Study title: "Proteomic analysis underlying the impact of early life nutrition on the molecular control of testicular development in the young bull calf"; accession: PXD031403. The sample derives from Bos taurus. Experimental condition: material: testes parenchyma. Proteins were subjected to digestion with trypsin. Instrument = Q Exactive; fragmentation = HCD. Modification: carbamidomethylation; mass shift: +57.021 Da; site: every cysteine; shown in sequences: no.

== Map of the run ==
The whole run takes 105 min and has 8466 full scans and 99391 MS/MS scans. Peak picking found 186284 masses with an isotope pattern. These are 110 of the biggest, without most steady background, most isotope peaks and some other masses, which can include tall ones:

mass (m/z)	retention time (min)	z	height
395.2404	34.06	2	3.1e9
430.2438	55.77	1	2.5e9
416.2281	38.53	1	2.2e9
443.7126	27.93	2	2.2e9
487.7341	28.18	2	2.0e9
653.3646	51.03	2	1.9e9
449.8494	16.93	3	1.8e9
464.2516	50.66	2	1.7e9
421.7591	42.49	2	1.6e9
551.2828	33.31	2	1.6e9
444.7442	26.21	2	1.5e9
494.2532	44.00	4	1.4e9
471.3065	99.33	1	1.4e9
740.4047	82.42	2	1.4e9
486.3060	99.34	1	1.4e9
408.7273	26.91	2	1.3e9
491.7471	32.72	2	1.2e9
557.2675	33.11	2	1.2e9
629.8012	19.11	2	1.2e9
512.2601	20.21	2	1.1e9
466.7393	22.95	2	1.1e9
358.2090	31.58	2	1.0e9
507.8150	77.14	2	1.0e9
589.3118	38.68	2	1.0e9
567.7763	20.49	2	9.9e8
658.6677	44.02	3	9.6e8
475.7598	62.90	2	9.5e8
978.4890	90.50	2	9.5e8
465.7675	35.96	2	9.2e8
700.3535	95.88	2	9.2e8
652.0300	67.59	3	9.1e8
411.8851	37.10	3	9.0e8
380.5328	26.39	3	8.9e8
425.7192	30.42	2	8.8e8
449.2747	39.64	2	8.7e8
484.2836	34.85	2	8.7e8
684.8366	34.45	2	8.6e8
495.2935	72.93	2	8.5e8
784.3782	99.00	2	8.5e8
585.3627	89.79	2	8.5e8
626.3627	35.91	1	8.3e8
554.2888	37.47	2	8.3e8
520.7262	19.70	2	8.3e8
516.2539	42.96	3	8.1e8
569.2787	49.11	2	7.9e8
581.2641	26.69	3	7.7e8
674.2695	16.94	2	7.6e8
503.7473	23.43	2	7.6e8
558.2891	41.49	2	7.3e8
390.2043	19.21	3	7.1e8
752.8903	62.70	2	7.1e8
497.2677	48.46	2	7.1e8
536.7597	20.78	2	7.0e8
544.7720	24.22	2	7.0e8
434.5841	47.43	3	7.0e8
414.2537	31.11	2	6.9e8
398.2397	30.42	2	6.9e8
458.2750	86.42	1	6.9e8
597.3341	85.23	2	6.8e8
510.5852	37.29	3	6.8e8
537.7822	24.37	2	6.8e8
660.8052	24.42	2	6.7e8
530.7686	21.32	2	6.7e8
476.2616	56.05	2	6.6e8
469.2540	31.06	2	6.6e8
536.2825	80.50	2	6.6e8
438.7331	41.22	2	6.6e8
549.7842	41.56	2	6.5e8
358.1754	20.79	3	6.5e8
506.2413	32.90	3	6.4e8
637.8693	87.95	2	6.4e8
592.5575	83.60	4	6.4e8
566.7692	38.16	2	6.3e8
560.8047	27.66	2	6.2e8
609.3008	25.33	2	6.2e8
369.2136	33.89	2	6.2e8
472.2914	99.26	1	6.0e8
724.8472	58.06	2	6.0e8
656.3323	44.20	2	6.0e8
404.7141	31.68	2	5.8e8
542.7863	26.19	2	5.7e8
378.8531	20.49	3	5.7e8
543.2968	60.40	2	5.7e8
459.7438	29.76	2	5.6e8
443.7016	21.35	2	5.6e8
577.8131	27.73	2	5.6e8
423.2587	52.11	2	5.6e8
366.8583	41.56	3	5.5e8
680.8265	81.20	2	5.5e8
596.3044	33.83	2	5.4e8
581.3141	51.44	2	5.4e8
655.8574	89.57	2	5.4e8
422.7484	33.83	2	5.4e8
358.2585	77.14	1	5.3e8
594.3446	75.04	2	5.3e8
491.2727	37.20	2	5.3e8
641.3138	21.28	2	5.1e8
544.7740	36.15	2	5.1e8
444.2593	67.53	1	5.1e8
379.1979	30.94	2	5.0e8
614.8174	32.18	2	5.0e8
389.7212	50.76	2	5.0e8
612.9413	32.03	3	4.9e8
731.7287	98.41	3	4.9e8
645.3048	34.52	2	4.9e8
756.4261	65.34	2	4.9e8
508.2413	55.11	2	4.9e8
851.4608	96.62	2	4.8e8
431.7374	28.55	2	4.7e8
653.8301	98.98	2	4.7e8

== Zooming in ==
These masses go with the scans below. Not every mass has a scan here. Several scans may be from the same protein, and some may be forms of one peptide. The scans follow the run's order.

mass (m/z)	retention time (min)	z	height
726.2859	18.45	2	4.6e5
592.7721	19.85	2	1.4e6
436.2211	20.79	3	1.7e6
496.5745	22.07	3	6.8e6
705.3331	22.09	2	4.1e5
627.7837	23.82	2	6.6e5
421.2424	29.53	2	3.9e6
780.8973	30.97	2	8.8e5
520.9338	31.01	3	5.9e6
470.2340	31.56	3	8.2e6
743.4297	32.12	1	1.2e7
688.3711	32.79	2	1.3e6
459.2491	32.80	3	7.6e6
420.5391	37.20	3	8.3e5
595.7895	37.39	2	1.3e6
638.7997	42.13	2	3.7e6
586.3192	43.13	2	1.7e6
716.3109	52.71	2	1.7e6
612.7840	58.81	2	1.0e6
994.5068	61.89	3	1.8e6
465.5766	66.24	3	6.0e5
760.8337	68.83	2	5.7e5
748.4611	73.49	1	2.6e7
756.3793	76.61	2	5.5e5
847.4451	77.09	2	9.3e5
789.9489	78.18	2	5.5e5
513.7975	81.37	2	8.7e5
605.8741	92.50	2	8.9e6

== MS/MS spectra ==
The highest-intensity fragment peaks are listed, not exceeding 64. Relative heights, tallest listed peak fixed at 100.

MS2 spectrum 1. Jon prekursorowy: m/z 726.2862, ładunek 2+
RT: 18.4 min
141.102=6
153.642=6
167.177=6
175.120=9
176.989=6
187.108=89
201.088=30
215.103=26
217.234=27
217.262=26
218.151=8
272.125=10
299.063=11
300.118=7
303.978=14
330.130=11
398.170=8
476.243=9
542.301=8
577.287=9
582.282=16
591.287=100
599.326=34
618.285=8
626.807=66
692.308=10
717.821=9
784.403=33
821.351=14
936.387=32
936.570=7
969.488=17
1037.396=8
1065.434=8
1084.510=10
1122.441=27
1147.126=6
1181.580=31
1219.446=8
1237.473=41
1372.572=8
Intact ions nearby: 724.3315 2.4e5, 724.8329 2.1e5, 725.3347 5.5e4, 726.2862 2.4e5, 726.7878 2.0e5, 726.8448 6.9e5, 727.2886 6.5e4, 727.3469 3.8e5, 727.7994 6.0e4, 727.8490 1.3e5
Assigned peaks:
y2: 218.151
y4: 476.243
y5: 577.287
y6: 692.308
y7: 821.351
y8: 936.387
y9: 1065.434
y10: 1122.441
y11: 1237.473
b2: 215.103
b3: 330.130
y11-H2O: 1219.446
a2: 187.108
Best candidate: DVDGEDEDTEEAK (confidence 99%)
Likely also present: AEAPDGQGQGPQAAR/2 at m/z 726.85, with y1 175.120, b2 201.088, b3 272.125, y6 599.326, y8 784.403, y10 969.488, y11 1084.510

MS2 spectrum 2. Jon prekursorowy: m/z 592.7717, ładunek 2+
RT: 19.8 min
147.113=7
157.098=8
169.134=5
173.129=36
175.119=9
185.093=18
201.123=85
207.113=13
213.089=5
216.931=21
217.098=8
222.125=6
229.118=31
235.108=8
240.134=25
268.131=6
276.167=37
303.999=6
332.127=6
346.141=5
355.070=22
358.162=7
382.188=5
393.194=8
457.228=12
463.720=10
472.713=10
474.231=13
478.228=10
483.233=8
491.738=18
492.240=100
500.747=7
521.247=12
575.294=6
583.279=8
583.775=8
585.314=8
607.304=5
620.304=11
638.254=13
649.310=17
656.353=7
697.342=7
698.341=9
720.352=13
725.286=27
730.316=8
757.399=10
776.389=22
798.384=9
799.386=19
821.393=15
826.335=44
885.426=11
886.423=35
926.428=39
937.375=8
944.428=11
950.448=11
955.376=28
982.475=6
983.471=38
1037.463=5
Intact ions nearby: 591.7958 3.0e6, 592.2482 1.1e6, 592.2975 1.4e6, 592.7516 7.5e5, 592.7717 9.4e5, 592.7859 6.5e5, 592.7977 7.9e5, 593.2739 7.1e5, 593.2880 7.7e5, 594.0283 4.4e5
Assigned peaks:
y1: 175.119
y3: 393.194
y4: 521.247
y5: 649.310
y6: 720.352
y7: 821.393
y8: 950.448
y9: 1037.463
b2: 235.108
y5-CH4SO: 585.314
y6-CH4SO: 656.353
y7-CH4SO: 757.399
b2-H2O: 217.098
b3-H2O: 346.141
a2: 207.113
precursor-H2O²⁺: 583.775
Best candidate: FSETAQQAM[Oxidation]R (confidence 90%)
Likely also present: DLETSCSDTR/2 at m/z 592.25, with b2 229.118, y2 276.167, b3 358.162, y4 478.228, y5 638.254, y6 725.286, y7 826.335, y8 955.376

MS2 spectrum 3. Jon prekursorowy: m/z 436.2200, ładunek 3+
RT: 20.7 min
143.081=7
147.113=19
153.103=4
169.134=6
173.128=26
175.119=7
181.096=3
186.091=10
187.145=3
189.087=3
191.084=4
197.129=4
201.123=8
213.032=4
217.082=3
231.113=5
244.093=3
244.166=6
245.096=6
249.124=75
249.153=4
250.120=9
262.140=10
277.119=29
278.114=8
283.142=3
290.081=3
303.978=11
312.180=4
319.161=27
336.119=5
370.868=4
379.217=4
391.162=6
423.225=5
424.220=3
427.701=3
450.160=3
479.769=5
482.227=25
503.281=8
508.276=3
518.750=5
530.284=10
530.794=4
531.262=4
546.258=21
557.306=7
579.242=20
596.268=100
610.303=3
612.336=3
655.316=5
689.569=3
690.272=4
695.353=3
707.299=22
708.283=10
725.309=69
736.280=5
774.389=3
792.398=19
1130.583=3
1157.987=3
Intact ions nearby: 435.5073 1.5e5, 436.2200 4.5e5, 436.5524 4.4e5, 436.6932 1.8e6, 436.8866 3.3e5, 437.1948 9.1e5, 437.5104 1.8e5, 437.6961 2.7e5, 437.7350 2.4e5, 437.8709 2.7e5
Assigned peaks:
y1: 147.113
y5: 503.281
y8²⁺: 423.225
y9²⁺: 479.769
y10²⁺: 530.284
y11²⁺: 610.303
Best candidate: SCTLARDPTTGK (confidence 80%); something else (confidence 20%)
Likely also present: FENYGDK/2 at m/z 436.69, with y2 262.140, b2 277.119, y3 319.161, b3 391.162, y4 482.227, y5 596.268, y6 725.309

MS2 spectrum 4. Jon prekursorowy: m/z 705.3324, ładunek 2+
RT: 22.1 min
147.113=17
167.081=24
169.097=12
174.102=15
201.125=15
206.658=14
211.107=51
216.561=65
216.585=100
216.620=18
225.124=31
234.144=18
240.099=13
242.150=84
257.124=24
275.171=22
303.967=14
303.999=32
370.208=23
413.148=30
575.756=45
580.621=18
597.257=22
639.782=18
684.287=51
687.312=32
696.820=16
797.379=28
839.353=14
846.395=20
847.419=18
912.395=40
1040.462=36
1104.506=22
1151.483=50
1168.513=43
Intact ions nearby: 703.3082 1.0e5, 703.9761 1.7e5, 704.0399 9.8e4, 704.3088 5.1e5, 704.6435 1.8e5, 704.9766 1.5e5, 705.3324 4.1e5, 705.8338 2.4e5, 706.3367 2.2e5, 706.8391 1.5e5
Assigned peaks:
y1: 147.113
y2: 234.144
y5: 597.257
y6: 684.287
y7: 797.379
y8: 912.395
y9: 1040.462
y10: 1168.513
b2: 242.150
b3: 370.208
y10-NH3: 1151.483
y10-H2O²⁺: 575.756
y11-H2O²⁺: 639.782
b2-NH3: 225.124
precursor-NH3²⁺: 696.820
LS internal: 201.125
QQ internal: 257.124
Best candidate: LQQQDLSSEM[Oxidation]SK (confidence 99%)

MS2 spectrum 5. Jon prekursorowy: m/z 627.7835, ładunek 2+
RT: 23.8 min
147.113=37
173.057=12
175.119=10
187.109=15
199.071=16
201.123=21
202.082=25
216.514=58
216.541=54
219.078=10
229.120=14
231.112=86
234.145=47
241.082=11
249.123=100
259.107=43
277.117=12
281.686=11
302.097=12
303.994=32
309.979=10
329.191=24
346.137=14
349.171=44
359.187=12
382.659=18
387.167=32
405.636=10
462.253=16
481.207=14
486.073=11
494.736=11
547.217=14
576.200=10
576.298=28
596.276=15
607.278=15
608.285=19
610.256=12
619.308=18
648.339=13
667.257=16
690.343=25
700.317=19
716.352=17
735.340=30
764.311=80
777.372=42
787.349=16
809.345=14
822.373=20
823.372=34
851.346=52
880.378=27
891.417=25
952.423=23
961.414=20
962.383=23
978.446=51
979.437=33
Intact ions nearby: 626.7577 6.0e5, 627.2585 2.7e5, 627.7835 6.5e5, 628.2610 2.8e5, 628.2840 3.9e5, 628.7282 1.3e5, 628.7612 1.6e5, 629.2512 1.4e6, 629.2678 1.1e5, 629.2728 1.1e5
Assigned peaks:
y1: 147.113
y2: 234.145
y3: 349.171
y4: 462.253
y5: 576.298
y6: 690.343
y7: 777.372
y8: 891.417
y9: 978.446
b2: 277.117
y9-NH3: 961.414
b2-H2O: 259.107
b3-H2O: 346.137
b5-H2O: 547.217
a2: 249.123
Best candidate: EFSNSNNLDSK (confidence 99%)
Likely also present: DGEESGAYDGPR/2 at m/z 626.76, with b2 173.057, y1 175.119, b3 302.097, y3 329.191, y5 607.278, y7 735.340, y8 822.373

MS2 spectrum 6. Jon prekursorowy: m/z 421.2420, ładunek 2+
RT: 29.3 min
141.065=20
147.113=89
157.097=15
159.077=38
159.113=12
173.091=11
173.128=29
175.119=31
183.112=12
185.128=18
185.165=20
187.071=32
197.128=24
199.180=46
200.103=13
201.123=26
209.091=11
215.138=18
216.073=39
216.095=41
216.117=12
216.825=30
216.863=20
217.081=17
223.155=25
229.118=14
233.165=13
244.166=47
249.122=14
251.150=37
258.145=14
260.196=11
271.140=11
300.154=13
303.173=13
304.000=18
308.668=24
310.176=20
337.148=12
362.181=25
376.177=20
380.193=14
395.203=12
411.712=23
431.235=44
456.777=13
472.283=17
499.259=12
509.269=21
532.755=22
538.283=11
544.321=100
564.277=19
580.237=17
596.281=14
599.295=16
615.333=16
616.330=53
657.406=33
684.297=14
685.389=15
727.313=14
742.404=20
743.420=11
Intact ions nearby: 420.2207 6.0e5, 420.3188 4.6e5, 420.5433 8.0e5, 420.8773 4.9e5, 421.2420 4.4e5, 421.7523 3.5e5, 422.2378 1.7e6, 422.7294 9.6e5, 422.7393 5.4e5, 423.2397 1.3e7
Assigned peaks:
y1: 147.113
y2: 244.166
y4: 472.283
y6: 685.389
y7: 742.404
b2: 157.097
b3: 271.140
b5: 499.259
Best candidate: VGNVEVPK (confidence 99%)

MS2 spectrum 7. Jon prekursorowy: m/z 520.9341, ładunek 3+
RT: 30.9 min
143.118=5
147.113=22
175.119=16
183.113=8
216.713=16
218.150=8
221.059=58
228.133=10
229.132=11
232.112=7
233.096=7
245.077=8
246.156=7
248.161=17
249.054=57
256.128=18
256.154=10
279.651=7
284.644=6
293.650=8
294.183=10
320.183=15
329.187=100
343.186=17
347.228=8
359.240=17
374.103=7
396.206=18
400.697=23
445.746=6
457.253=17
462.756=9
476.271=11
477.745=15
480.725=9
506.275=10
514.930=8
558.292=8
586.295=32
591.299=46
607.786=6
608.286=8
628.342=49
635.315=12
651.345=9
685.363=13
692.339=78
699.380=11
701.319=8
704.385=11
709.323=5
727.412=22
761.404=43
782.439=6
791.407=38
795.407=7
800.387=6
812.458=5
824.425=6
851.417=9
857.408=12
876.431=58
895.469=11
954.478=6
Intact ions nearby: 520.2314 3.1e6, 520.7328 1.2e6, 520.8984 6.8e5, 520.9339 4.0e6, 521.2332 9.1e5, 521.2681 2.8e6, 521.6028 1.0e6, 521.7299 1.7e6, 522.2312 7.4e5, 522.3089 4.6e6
Assigned peaks:
y1: 147.113
y2: 248.161
y3: 347.228
y4: 476.271
y5: 591.299
y6: 704.385
y7: 761.404
y8: 876.431
b4: 457.253
b4²⁺: 229.132
b5: 586.295
b5²⁺: 293.650
b6: 685.363
b6²⁺: 343.186
b7: 800.387
b7²⁺: 400.697
b8: 857.408
b11²⁺: 607.786
b5-H2O²⁺: 284.644
precursor-H2O³⁺: 514.930
b11²⁺ isotope: 608.286
Best candidate: RKGDEVDGIDEVTK (confidence 99%)

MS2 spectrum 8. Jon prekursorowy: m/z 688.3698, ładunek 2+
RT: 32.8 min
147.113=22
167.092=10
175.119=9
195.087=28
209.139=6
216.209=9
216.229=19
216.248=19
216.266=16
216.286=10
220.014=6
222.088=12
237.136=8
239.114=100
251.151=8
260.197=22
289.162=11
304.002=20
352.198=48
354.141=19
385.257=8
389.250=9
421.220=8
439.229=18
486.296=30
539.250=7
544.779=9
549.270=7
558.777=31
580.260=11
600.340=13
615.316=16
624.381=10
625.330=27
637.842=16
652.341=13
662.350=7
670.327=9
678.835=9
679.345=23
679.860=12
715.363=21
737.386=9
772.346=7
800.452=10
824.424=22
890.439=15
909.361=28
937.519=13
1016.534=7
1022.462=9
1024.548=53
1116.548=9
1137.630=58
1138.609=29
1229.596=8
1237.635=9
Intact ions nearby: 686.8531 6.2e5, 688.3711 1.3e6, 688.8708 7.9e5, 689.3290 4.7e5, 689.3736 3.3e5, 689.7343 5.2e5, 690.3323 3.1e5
Assigned peaks:
y1: 147.113
y2: 260.197
y4: 486.296
y5: 600.340
y6: 737.386
y7: 824.424
y8: 937.519
y9: 1024.548
y10: 1137.630
y11²⁺: 637.842
b2: 239.114
b3: 352.198
b4: 439.229
b8: 890.439
b10: 1116.548
b10²⁺: 558.777
b11²⁺: 615.316
b4-H2O: 421.220
precursor-NH3²⁺: 679.860
HL internal: 251.151
Best candidate: THLSLSHNPELK (confidence 99%)

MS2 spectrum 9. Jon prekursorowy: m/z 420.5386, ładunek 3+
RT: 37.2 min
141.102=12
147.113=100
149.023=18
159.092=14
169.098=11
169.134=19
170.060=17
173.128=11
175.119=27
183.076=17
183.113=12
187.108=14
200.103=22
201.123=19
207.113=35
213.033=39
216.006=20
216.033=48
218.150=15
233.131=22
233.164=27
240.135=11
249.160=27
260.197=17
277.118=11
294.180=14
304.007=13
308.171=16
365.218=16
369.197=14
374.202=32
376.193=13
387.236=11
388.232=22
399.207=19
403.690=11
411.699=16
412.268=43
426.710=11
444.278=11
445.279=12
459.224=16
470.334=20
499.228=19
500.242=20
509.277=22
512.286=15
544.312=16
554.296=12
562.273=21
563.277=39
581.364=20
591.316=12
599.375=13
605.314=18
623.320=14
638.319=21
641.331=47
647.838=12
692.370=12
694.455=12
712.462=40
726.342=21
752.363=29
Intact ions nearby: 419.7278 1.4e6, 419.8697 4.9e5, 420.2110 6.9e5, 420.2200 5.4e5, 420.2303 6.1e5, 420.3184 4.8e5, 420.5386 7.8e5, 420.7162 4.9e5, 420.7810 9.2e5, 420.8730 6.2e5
Assigned peaks:
y1: 147.113
y4: 509.277
y5: 638.319
y6²⁺: 369.197
y7²⁺: 426.710
y8²⁺: 500.242
y4-CH4SO: 445.279
b4-CH4SO: 459.224
a2: 233.131
precursor-CH4SO³⁺: 399.207
Best candidate: M[Oxidation]IFDVESM[Oxidation]KK (confidence 99%)

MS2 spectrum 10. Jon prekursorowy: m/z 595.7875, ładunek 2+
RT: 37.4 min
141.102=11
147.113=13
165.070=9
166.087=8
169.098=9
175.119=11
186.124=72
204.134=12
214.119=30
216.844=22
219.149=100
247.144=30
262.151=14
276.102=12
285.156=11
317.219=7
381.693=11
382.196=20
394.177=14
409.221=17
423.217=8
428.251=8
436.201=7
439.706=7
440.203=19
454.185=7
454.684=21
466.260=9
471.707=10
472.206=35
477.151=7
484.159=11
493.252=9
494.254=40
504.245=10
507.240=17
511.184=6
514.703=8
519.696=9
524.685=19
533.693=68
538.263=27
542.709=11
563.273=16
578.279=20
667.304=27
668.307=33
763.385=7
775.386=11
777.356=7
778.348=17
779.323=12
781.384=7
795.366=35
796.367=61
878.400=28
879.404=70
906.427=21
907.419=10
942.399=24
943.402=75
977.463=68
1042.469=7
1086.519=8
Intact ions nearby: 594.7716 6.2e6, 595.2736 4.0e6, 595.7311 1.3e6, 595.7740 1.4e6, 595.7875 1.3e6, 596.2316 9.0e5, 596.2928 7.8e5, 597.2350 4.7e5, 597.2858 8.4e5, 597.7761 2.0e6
Assigned peaks:
y1: 147.113
y6: 775.386
y7: 906.427
y8: 977.463
b2: 214.119
b3: 285.156
a2: 186.124
Best candidate: NVAMQEELEK (confidence 90%)

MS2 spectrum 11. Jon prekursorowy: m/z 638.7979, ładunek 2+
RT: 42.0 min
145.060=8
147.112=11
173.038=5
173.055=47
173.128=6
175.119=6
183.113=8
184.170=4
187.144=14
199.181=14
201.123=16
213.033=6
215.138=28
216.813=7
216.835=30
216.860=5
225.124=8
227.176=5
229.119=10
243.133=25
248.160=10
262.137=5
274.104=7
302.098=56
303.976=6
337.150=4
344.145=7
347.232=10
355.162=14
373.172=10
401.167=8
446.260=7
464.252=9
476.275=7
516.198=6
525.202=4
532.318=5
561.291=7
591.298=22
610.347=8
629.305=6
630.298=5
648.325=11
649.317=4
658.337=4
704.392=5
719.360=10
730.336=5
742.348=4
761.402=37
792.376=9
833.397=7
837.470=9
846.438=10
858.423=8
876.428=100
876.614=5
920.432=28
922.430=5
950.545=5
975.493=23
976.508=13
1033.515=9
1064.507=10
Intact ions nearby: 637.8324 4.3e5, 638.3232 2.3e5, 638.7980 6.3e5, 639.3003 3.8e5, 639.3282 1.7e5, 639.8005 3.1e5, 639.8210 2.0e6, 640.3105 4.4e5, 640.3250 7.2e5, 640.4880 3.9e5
Compared with scan 7, the neutral mass is about 284.20 Da lighter. Shared peaks include scan 7's y1, y2, y3, y4, y5, y6, y7 and y8. Shifted by that mass: scan 7's b4 to 173.055 (b2 here), b5 to 302.098 (b3 here), b6 to 401.167 (b4 here), b7 to 516.198 (b5 here).
Assigned peaks:
y1: 147.112
y2: 248.160
y3: 347.232
y4: 476.275
y5: 591.298
y6: 704.392
y7: 761.402
y8: 876.428
y9: 975.493
b2: 173.055
b3: 302.098
b4: 401.167
b5: 516.198
y8-H2O: 858.423
a2: 145.060
a3: 274.104
a4: 373.172
VT-CO internal: 173.128
VT-H2O internal: 183.113
VT internal: 201.123
EV internal: 229.119
DEV internal: 344.145
Best candidate: GDEVDGIDEVTK (confidence 99%)

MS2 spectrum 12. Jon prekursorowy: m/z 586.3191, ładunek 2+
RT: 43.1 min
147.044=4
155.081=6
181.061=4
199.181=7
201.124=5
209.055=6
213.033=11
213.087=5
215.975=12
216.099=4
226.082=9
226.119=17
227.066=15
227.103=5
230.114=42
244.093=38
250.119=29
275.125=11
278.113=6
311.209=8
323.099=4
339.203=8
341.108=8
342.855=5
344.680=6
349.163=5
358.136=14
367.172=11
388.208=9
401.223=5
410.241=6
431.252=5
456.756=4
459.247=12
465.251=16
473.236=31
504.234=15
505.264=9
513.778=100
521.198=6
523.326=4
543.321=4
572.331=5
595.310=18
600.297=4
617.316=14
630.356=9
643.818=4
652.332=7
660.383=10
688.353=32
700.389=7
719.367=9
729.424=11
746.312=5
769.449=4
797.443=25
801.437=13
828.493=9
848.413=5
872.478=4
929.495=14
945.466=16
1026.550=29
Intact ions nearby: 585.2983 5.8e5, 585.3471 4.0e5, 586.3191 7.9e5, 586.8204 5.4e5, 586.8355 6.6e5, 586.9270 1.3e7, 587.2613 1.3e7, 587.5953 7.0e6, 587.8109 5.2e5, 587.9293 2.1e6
Assigned peaks:
y6: 719.367
y7: 848.413
y8: 945.466
y8²⁺: 473.236
a2: 199.181
Best candidate: LLPEQESLSR (confidence 90%)
Likely also present: ASSVVVSGTPIR/2 at m/z 586.84, with y5 543.321, y6 630.356, y7 729.424, y8 828.493

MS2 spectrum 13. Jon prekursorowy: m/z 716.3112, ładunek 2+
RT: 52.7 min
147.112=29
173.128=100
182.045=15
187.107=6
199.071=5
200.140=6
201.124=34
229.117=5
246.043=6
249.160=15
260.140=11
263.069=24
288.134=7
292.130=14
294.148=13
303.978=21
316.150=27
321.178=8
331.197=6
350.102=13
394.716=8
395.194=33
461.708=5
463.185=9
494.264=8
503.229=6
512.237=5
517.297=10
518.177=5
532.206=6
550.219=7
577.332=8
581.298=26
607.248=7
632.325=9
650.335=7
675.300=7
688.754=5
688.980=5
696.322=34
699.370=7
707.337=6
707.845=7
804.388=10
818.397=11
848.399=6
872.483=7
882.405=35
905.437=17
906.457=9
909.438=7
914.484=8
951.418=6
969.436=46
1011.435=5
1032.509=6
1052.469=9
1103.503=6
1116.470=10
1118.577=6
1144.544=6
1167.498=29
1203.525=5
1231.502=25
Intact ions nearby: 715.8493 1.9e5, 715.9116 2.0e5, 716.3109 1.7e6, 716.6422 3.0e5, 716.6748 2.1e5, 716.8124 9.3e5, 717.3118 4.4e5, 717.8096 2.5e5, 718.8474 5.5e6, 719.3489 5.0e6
Assigned peaks:
y1: 147.112
y2: 294.148
y3: 395.194
y4: 494.264
y5: 581.298
y6: 696.322
y7: 882.405
y8: 969.436
y9: 1116.470
y10: 1231.502
b2: 201.124
b3: 316.150
b4: 463.185
b5: 550.219
y3-CH4SO: 331.197
y5-CH4SO: 517.297
y6-CH4SO: 632.325
y8-CH4SO: 905.437
y8-H2O: 951.418
y9-CH4SO: 1052.469
y10-CH4SO: 1167.498
y10-H2O²⁺: 607.248
b5-H2O: 532.206
a2: 173.128
SV internal: 187.107
ID internal: 229.117
DM[Oxidation] internal: 263.069
DM[Oxidation]S internal: 350.102
Best candidate: SIDM[Oxidation]SWDSVTM[Oxidation]K (confidence 99%)

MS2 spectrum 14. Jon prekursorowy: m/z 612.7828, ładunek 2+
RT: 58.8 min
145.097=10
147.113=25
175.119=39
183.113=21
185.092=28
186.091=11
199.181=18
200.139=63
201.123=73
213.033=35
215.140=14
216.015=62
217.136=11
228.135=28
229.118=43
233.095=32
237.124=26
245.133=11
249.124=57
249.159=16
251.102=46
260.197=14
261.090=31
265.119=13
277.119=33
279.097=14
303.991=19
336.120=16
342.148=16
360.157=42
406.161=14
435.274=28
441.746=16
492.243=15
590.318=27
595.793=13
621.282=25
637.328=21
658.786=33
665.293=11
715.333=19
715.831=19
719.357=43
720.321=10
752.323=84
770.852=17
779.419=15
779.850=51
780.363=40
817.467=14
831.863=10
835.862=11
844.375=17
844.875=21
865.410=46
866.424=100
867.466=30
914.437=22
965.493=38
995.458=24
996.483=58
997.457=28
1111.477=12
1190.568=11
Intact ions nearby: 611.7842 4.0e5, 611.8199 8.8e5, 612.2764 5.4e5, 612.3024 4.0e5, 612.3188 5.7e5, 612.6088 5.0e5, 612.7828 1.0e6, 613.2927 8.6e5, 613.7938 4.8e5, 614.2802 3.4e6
Assigned peaks:
y1: 175.119
y4: 492.243
y5: 621.282
y6: 752.323
y7: 865.410
y9: 1111.477
b2: 229.118
b3: 360.157
b3-H2O: 342.148
a2: 201.123
Best candidate: LDMLMETESR (confidence 99%)
Likely also present: EMVFEDTNLK/2 at m/z 613.29, with y1 147.113, y2 260.197, b2 261.090, y5 590.318, y6 719.357, y7 866.424, y8 965.493

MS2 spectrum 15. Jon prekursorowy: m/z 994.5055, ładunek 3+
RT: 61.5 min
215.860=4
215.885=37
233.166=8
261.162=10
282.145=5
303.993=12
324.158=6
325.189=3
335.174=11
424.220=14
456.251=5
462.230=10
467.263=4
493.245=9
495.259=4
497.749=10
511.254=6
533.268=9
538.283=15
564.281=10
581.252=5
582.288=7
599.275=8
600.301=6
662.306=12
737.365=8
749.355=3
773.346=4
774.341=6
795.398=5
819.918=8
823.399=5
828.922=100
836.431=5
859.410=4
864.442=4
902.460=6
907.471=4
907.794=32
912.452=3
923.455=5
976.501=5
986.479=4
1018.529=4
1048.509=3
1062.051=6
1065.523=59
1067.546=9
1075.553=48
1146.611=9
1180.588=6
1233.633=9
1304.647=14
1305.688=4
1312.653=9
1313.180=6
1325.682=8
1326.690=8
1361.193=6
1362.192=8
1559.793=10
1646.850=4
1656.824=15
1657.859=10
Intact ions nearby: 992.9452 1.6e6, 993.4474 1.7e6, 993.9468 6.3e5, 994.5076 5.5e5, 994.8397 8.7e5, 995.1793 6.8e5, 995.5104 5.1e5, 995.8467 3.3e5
Assigned peaks:
y4: 456.251
y6: 600.301
y7: 737.365
y8: 836.431
y9: 907.471
y11: 1075.553
y11²⁺: 538.283
y12: 1146.611
y13: 1233.633
y14: 1304.647
y17: 1559.793
y18: 1656.824
y18²⁺: 828.922
y19²⁺: 864.442
y24²⁺: 1062.051
y29²⁺: 1312.653
y30²⁺: 1361.193
y30³⁺: 907.794
b2: 261.162
b8: 859.410
b14: 1325.682
y5-H2O: 495.259
y6-H2O: 582.288
y18-H2O²⁺: 819.918
a2: 233.166
PPS internal: 282.145
PPE internal: 324.158
PVGA internal: 325.189
PPSAA internal: 424.220
PVGAAA internal: 467.263
PPSAAS internal: 511.254
PPESST internal: 599.275
b14 isotope: 1326.690
Best candidate: IFPPESSTPVGAAAPPSAASAPAAVHSGPPDK (confidence 90%)

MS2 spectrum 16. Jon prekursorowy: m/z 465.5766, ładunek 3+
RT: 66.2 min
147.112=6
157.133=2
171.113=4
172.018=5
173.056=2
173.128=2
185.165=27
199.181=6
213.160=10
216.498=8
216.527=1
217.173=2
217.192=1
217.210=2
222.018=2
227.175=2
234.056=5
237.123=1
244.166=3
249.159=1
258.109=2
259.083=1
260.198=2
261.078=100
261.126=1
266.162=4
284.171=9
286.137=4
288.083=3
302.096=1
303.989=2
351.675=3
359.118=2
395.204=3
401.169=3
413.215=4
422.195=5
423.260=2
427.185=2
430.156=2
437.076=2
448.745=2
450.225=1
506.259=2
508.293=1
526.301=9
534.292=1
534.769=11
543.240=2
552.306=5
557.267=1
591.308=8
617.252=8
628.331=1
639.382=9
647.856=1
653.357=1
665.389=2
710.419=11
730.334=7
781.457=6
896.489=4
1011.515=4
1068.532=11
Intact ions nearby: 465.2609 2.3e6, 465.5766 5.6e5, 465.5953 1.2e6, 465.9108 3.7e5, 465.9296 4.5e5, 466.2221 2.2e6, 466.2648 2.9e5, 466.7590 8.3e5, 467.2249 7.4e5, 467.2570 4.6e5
Assigned peaks:
y1: 147.112
y2: 260.198
y3: 423.260
y4: 552.306
y5: 665.389
b5: 617.252
b6: 730.334
y4-H2O: 534.292
b7-H2O²⁺: 413.215
Best candidate: SEREDLIEYLK (confidence 90%)
Likely also present: VLLGDDAALLEHK/3 at m/z 465.26, with b2 213.160, y2 284.171, y4 526.301, y5 639.382, y6 710.419, y7 781.457, y8 896.489, y9 1011.515, y10 1068.532

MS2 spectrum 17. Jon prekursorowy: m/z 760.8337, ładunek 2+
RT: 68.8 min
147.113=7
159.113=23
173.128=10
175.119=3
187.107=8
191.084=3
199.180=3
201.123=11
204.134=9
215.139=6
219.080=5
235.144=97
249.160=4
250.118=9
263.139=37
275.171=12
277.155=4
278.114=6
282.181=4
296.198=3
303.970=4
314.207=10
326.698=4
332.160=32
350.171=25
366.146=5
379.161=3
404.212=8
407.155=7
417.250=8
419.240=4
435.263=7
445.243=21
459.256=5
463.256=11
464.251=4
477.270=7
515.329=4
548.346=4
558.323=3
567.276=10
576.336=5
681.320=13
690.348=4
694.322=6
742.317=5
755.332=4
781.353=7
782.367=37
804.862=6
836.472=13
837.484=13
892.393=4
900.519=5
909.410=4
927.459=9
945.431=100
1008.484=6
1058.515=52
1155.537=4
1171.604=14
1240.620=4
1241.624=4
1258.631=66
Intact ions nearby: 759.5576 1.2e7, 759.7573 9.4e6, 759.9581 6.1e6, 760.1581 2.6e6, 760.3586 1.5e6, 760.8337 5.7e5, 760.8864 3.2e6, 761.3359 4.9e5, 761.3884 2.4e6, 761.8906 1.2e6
Assigned peaks:
y1: 147.113
y2: 204.134
y6: 694.322
y7: 781.353
y8: 909.410
y9: 1008.484
b2: 219.080
b3: 366.146
y2-NH3: 187.107
y8-NH3: 892.393
a2: 191.084
Best candidate: M[Oxidation]AFM[Oxidation]VQSPMFDGK (confidence 90%)
Likely also present: YVSLIYTNYEAGK/2 at m/z 760.89, with b2 263.139, y3 275.171, b3 350.171, y4 404.212, b4 463.256, y5 567.276, b5 576.336, y6 681.320, y7 782.367, y8 945.431, y9 1058.515, y10 1171.604, y11 1258.631

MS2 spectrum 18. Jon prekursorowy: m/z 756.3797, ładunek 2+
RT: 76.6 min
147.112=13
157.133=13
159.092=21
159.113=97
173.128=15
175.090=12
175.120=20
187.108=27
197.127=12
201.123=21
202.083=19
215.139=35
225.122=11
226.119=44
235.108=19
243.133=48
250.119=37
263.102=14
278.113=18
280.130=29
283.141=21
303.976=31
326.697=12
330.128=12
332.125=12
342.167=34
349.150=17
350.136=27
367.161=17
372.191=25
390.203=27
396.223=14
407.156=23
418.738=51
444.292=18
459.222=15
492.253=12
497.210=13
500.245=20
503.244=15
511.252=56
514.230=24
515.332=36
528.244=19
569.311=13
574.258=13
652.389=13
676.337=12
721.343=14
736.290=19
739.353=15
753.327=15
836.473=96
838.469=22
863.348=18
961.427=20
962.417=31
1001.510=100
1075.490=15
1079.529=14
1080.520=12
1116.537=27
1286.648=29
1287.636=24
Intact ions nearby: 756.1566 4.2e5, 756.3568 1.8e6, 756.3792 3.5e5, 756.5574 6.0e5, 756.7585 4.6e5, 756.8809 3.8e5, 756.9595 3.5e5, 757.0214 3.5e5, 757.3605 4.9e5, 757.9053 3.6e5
Assigned peaks:
y1: 175.120
y5: 676.337
y8: 1001.510
y9: 1116.537
y11: 1286.648
b2: 226.119
b3: 283.141
b4: 396.223
b5: 511.252
y8-H2O²⁺: 492.253
Best candidate: PQGLDPVEIMQER (confidence 99%)

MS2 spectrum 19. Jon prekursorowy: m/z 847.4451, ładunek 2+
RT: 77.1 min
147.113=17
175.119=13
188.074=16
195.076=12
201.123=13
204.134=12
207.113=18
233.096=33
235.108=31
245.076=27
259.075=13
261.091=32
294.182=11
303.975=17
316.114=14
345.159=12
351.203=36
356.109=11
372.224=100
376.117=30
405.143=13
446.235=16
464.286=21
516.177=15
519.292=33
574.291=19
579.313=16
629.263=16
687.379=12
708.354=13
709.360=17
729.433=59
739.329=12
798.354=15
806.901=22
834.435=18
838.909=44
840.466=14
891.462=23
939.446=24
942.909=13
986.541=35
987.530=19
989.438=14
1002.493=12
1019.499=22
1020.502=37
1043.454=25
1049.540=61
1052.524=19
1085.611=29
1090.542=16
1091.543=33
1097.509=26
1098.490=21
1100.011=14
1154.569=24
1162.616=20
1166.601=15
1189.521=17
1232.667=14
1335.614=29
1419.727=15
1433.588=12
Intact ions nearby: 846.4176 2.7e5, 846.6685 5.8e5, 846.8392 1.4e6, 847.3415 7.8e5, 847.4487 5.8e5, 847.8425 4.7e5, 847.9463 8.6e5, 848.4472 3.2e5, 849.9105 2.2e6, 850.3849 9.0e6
Assigned peaks:
y1: 147.113
y2: 204.134
y4: 372.224
y5: 519.292
y7: 729.433
y9: 986.541
y10: 1085.611
y11: 1232.667
b2: 201.123
b7: 708.354
b13: 1419.727
y8-NH3: 840.466
Best candidate: ISSSSFVEQPIFPAGK (confidence 99%)
Likely also present: QM[Oxidation]EQISQFLQAAER/2 at m/z 847.91, with y1 175.119, b3 405.143, y4 446.235, y5 574.291, y6 687.379, y9 1049.540, y10 1162.616

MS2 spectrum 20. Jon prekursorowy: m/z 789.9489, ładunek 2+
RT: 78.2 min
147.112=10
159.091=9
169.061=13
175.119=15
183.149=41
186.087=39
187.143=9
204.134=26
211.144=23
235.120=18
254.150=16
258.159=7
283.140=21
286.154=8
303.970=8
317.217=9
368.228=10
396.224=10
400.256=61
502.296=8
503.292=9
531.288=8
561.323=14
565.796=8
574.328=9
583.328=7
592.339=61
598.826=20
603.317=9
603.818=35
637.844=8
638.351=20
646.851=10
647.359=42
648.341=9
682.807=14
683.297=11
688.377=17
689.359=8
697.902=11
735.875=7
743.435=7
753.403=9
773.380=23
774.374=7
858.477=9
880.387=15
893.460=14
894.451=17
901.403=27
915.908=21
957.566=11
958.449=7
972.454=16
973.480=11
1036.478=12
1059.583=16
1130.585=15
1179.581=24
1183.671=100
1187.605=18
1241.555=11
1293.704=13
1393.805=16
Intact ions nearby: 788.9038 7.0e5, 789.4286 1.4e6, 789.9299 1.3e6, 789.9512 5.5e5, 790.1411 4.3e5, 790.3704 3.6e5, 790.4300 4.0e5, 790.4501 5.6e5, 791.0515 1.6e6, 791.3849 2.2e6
Assigned peaks:
y1: 147.112
y2: 204.134
y5: 502.296
y7: 743.435
y9: 957.566
y11: 1183.671
y11²⁺: 592.339
y13: 1393.805
b2: 186.087
b3: 283.140
b4: 396.224
y11-H2O²⁺: 583.328
b2-NH3: 169.061
b10-H2O: 1059.583
a4: 368.228
Best candidate: GQPLPETLQLAVQGK (confidence 99%)

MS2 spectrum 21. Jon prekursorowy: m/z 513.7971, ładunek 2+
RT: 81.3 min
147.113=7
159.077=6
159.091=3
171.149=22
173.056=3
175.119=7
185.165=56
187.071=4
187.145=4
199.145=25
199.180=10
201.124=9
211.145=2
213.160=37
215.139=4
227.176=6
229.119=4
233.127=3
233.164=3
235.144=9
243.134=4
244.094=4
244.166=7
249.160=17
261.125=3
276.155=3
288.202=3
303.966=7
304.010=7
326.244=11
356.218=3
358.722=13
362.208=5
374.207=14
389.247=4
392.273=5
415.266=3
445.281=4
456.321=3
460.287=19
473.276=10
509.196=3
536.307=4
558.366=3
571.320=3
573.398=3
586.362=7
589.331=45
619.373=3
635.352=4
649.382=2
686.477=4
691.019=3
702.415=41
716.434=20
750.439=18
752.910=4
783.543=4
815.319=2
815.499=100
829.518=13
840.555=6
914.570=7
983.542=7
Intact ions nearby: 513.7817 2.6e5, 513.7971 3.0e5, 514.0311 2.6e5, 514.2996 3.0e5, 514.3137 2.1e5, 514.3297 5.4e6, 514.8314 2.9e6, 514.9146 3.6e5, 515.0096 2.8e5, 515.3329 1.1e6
Assigned peaks:
y1: 147.113
y2: 276.155
y4: 536.307
y6: 750.439
b4-H2O: 473.276
a2: 249.160
Best candidate: YITLFIEK (confidence 90%)
Likely also present: LVLLEATIR/2 at m/z 514.33, with y1 175.119, b2 213.160, y2 288.202, b3 326.244, y4 460.287, y5 589.331, y6 702.415, y7 815.499, y8 914.570

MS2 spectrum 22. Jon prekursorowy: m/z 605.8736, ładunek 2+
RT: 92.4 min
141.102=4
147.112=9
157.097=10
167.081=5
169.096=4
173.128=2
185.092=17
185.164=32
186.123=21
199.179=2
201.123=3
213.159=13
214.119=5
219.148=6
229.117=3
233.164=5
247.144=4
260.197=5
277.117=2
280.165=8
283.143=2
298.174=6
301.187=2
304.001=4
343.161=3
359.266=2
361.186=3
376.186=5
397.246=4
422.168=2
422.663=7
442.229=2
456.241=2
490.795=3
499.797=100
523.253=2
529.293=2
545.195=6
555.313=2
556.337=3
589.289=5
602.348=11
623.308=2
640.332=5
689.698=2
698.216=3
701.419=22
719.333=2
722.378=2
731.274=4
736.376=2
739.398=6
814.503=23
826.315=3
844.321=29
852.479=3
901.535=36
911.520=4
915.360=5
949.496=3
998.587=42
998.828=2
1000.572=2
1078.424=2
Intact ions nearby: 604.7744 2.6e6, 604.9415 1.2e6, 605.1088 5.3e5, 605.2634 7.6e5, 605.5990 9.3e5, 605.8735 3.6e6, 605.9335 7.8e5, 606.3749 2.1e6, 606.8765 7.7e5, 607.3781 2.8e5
Assigned peaks:
y1: 147.112
y2: 260.197
y3: 359.266
y5: 602.348
y6: 701.419
y7: 814.503
y8: 901.535
y9: 998.587
y9²⁺: 499.797
y10²⁺: 556.337
b2: 213.159
b4: 397.246
b8: 852.479
y9-H2O²⁺: 490.795
a2: 185.164
PS-CO internal: 157.097
PS-H2O internal: 167.081
SI-CO internal: 173.128
PS internal: 185.092
VN-CO internal: 186.123
SI internal: 201.123
VN internal: 214.119
EV internal: 229.117
LPS-H2O internal: 280.165
LPS internal: 298.174
VNE internal: 343.161
VNEV internal: 442.229
IVNE internal: 456.241
PSIVNE internal: 640.332
Best candidate: VLPSIVNEVLK (confidence 99%)

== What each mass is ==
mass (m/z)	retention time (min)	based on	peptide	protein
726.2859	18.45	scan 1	DVDGEDEDTEEAK	AQR
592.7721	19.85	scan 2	FSETAQQAM[Oxidation]R	GAA
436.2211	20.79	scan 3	SCTLARDPTTGK (uncertain)	PUF60, if the peptide is right
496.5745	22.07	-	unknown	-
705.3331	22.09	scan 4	LQQQDLSSEM[Oxidation]SK	GTF3C2
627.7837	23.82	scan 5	EFSNSNNLDSK	ZEB2
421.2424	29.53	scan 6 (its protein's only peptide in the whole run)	VGNVEVPK	GUF1 (rests on one peptide)
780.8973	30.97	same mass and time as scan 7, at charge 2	RKGDEVDGIDEVTK	PARP1
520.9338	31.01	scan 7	RKGDEVDGIDEVTK	PARP1
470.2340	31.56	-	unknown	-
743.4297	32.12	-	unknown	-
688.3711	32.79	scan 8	THLSLSHNPELK	MTHFD1
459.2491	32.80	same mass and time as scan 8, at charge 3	THLSLSHNPELK	MTHFD1
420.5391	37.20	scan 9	M[Oxidation]IFDVESM[Oxidation]KK	PARP1
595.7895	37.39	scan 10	NVAMQEELEK	STAMBP
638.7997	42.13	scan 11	GDEVDGIDEVTK	PARP1
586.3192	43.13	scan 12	LLPEQESLSR	GTF3C2
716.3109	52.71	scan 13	SIDM[Oxidation]SWDSVTM[Oxidation]K	PUF60
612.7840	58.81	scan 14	LDMLMETESR	GAA
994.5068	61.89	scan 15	IFPPESSTPVGAAAPPSAASAPAAVHSGPPDK	PARP1
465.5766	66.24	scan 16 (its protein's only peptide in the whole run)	SEREDLIEYLK	CYCT (rests on one peptide)
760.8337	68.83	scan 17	M[Oxidation]AFM[Oxidation]VQSPMFDGK	a variant or close relative of PARP1
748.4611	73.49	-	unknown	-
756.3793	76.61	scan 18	PQGLDPVEIMQER	SMARCA2
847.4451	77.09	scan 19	ISSSSFVEQPIFPAGK	TMTC3
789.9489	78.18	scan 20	GQPLPETLQLAVQGK	SMARCA2
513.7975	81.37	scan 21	YITLFIEK	STAMBP
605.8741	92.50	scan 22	VLPSIVNEVLK	PHB2

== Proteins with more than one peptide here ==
- Scans 2 and 14: 2 peptides of Lysosomal alpha-glucosidase (GAA, Q9MYM4). These scans cover residues 156-165 and 674-683 of its 937 residues.
- Scans 4 and 12: 2 peptides of General transcription factor 3C polypeptide 2 (GTF3C2, F1MEI8). These scans cover residues 69-90 of its 909 residues.
- Scans 7, 9, 11, 15 and 17: 5 peptides of Poly [ADP-ribose] polymerase 1 (PARP1, P18493) or of its close relatives.
- Scans 10 and 21: 2 peptides of STAM-binding protein (STAMBP, F6PXF3). These scans cover residues 88-95 and 157-166 of its 445 residues.
- Scans 18 and 20: 2 peptides of SWI/SNF related, matrix associated, actin dependent regulator of chromatin, subfamily a, member 2 (SMARCA2, A0A3Q1LRS4). These scans cover residues 194-208 and 316-328 of its 1572 residues.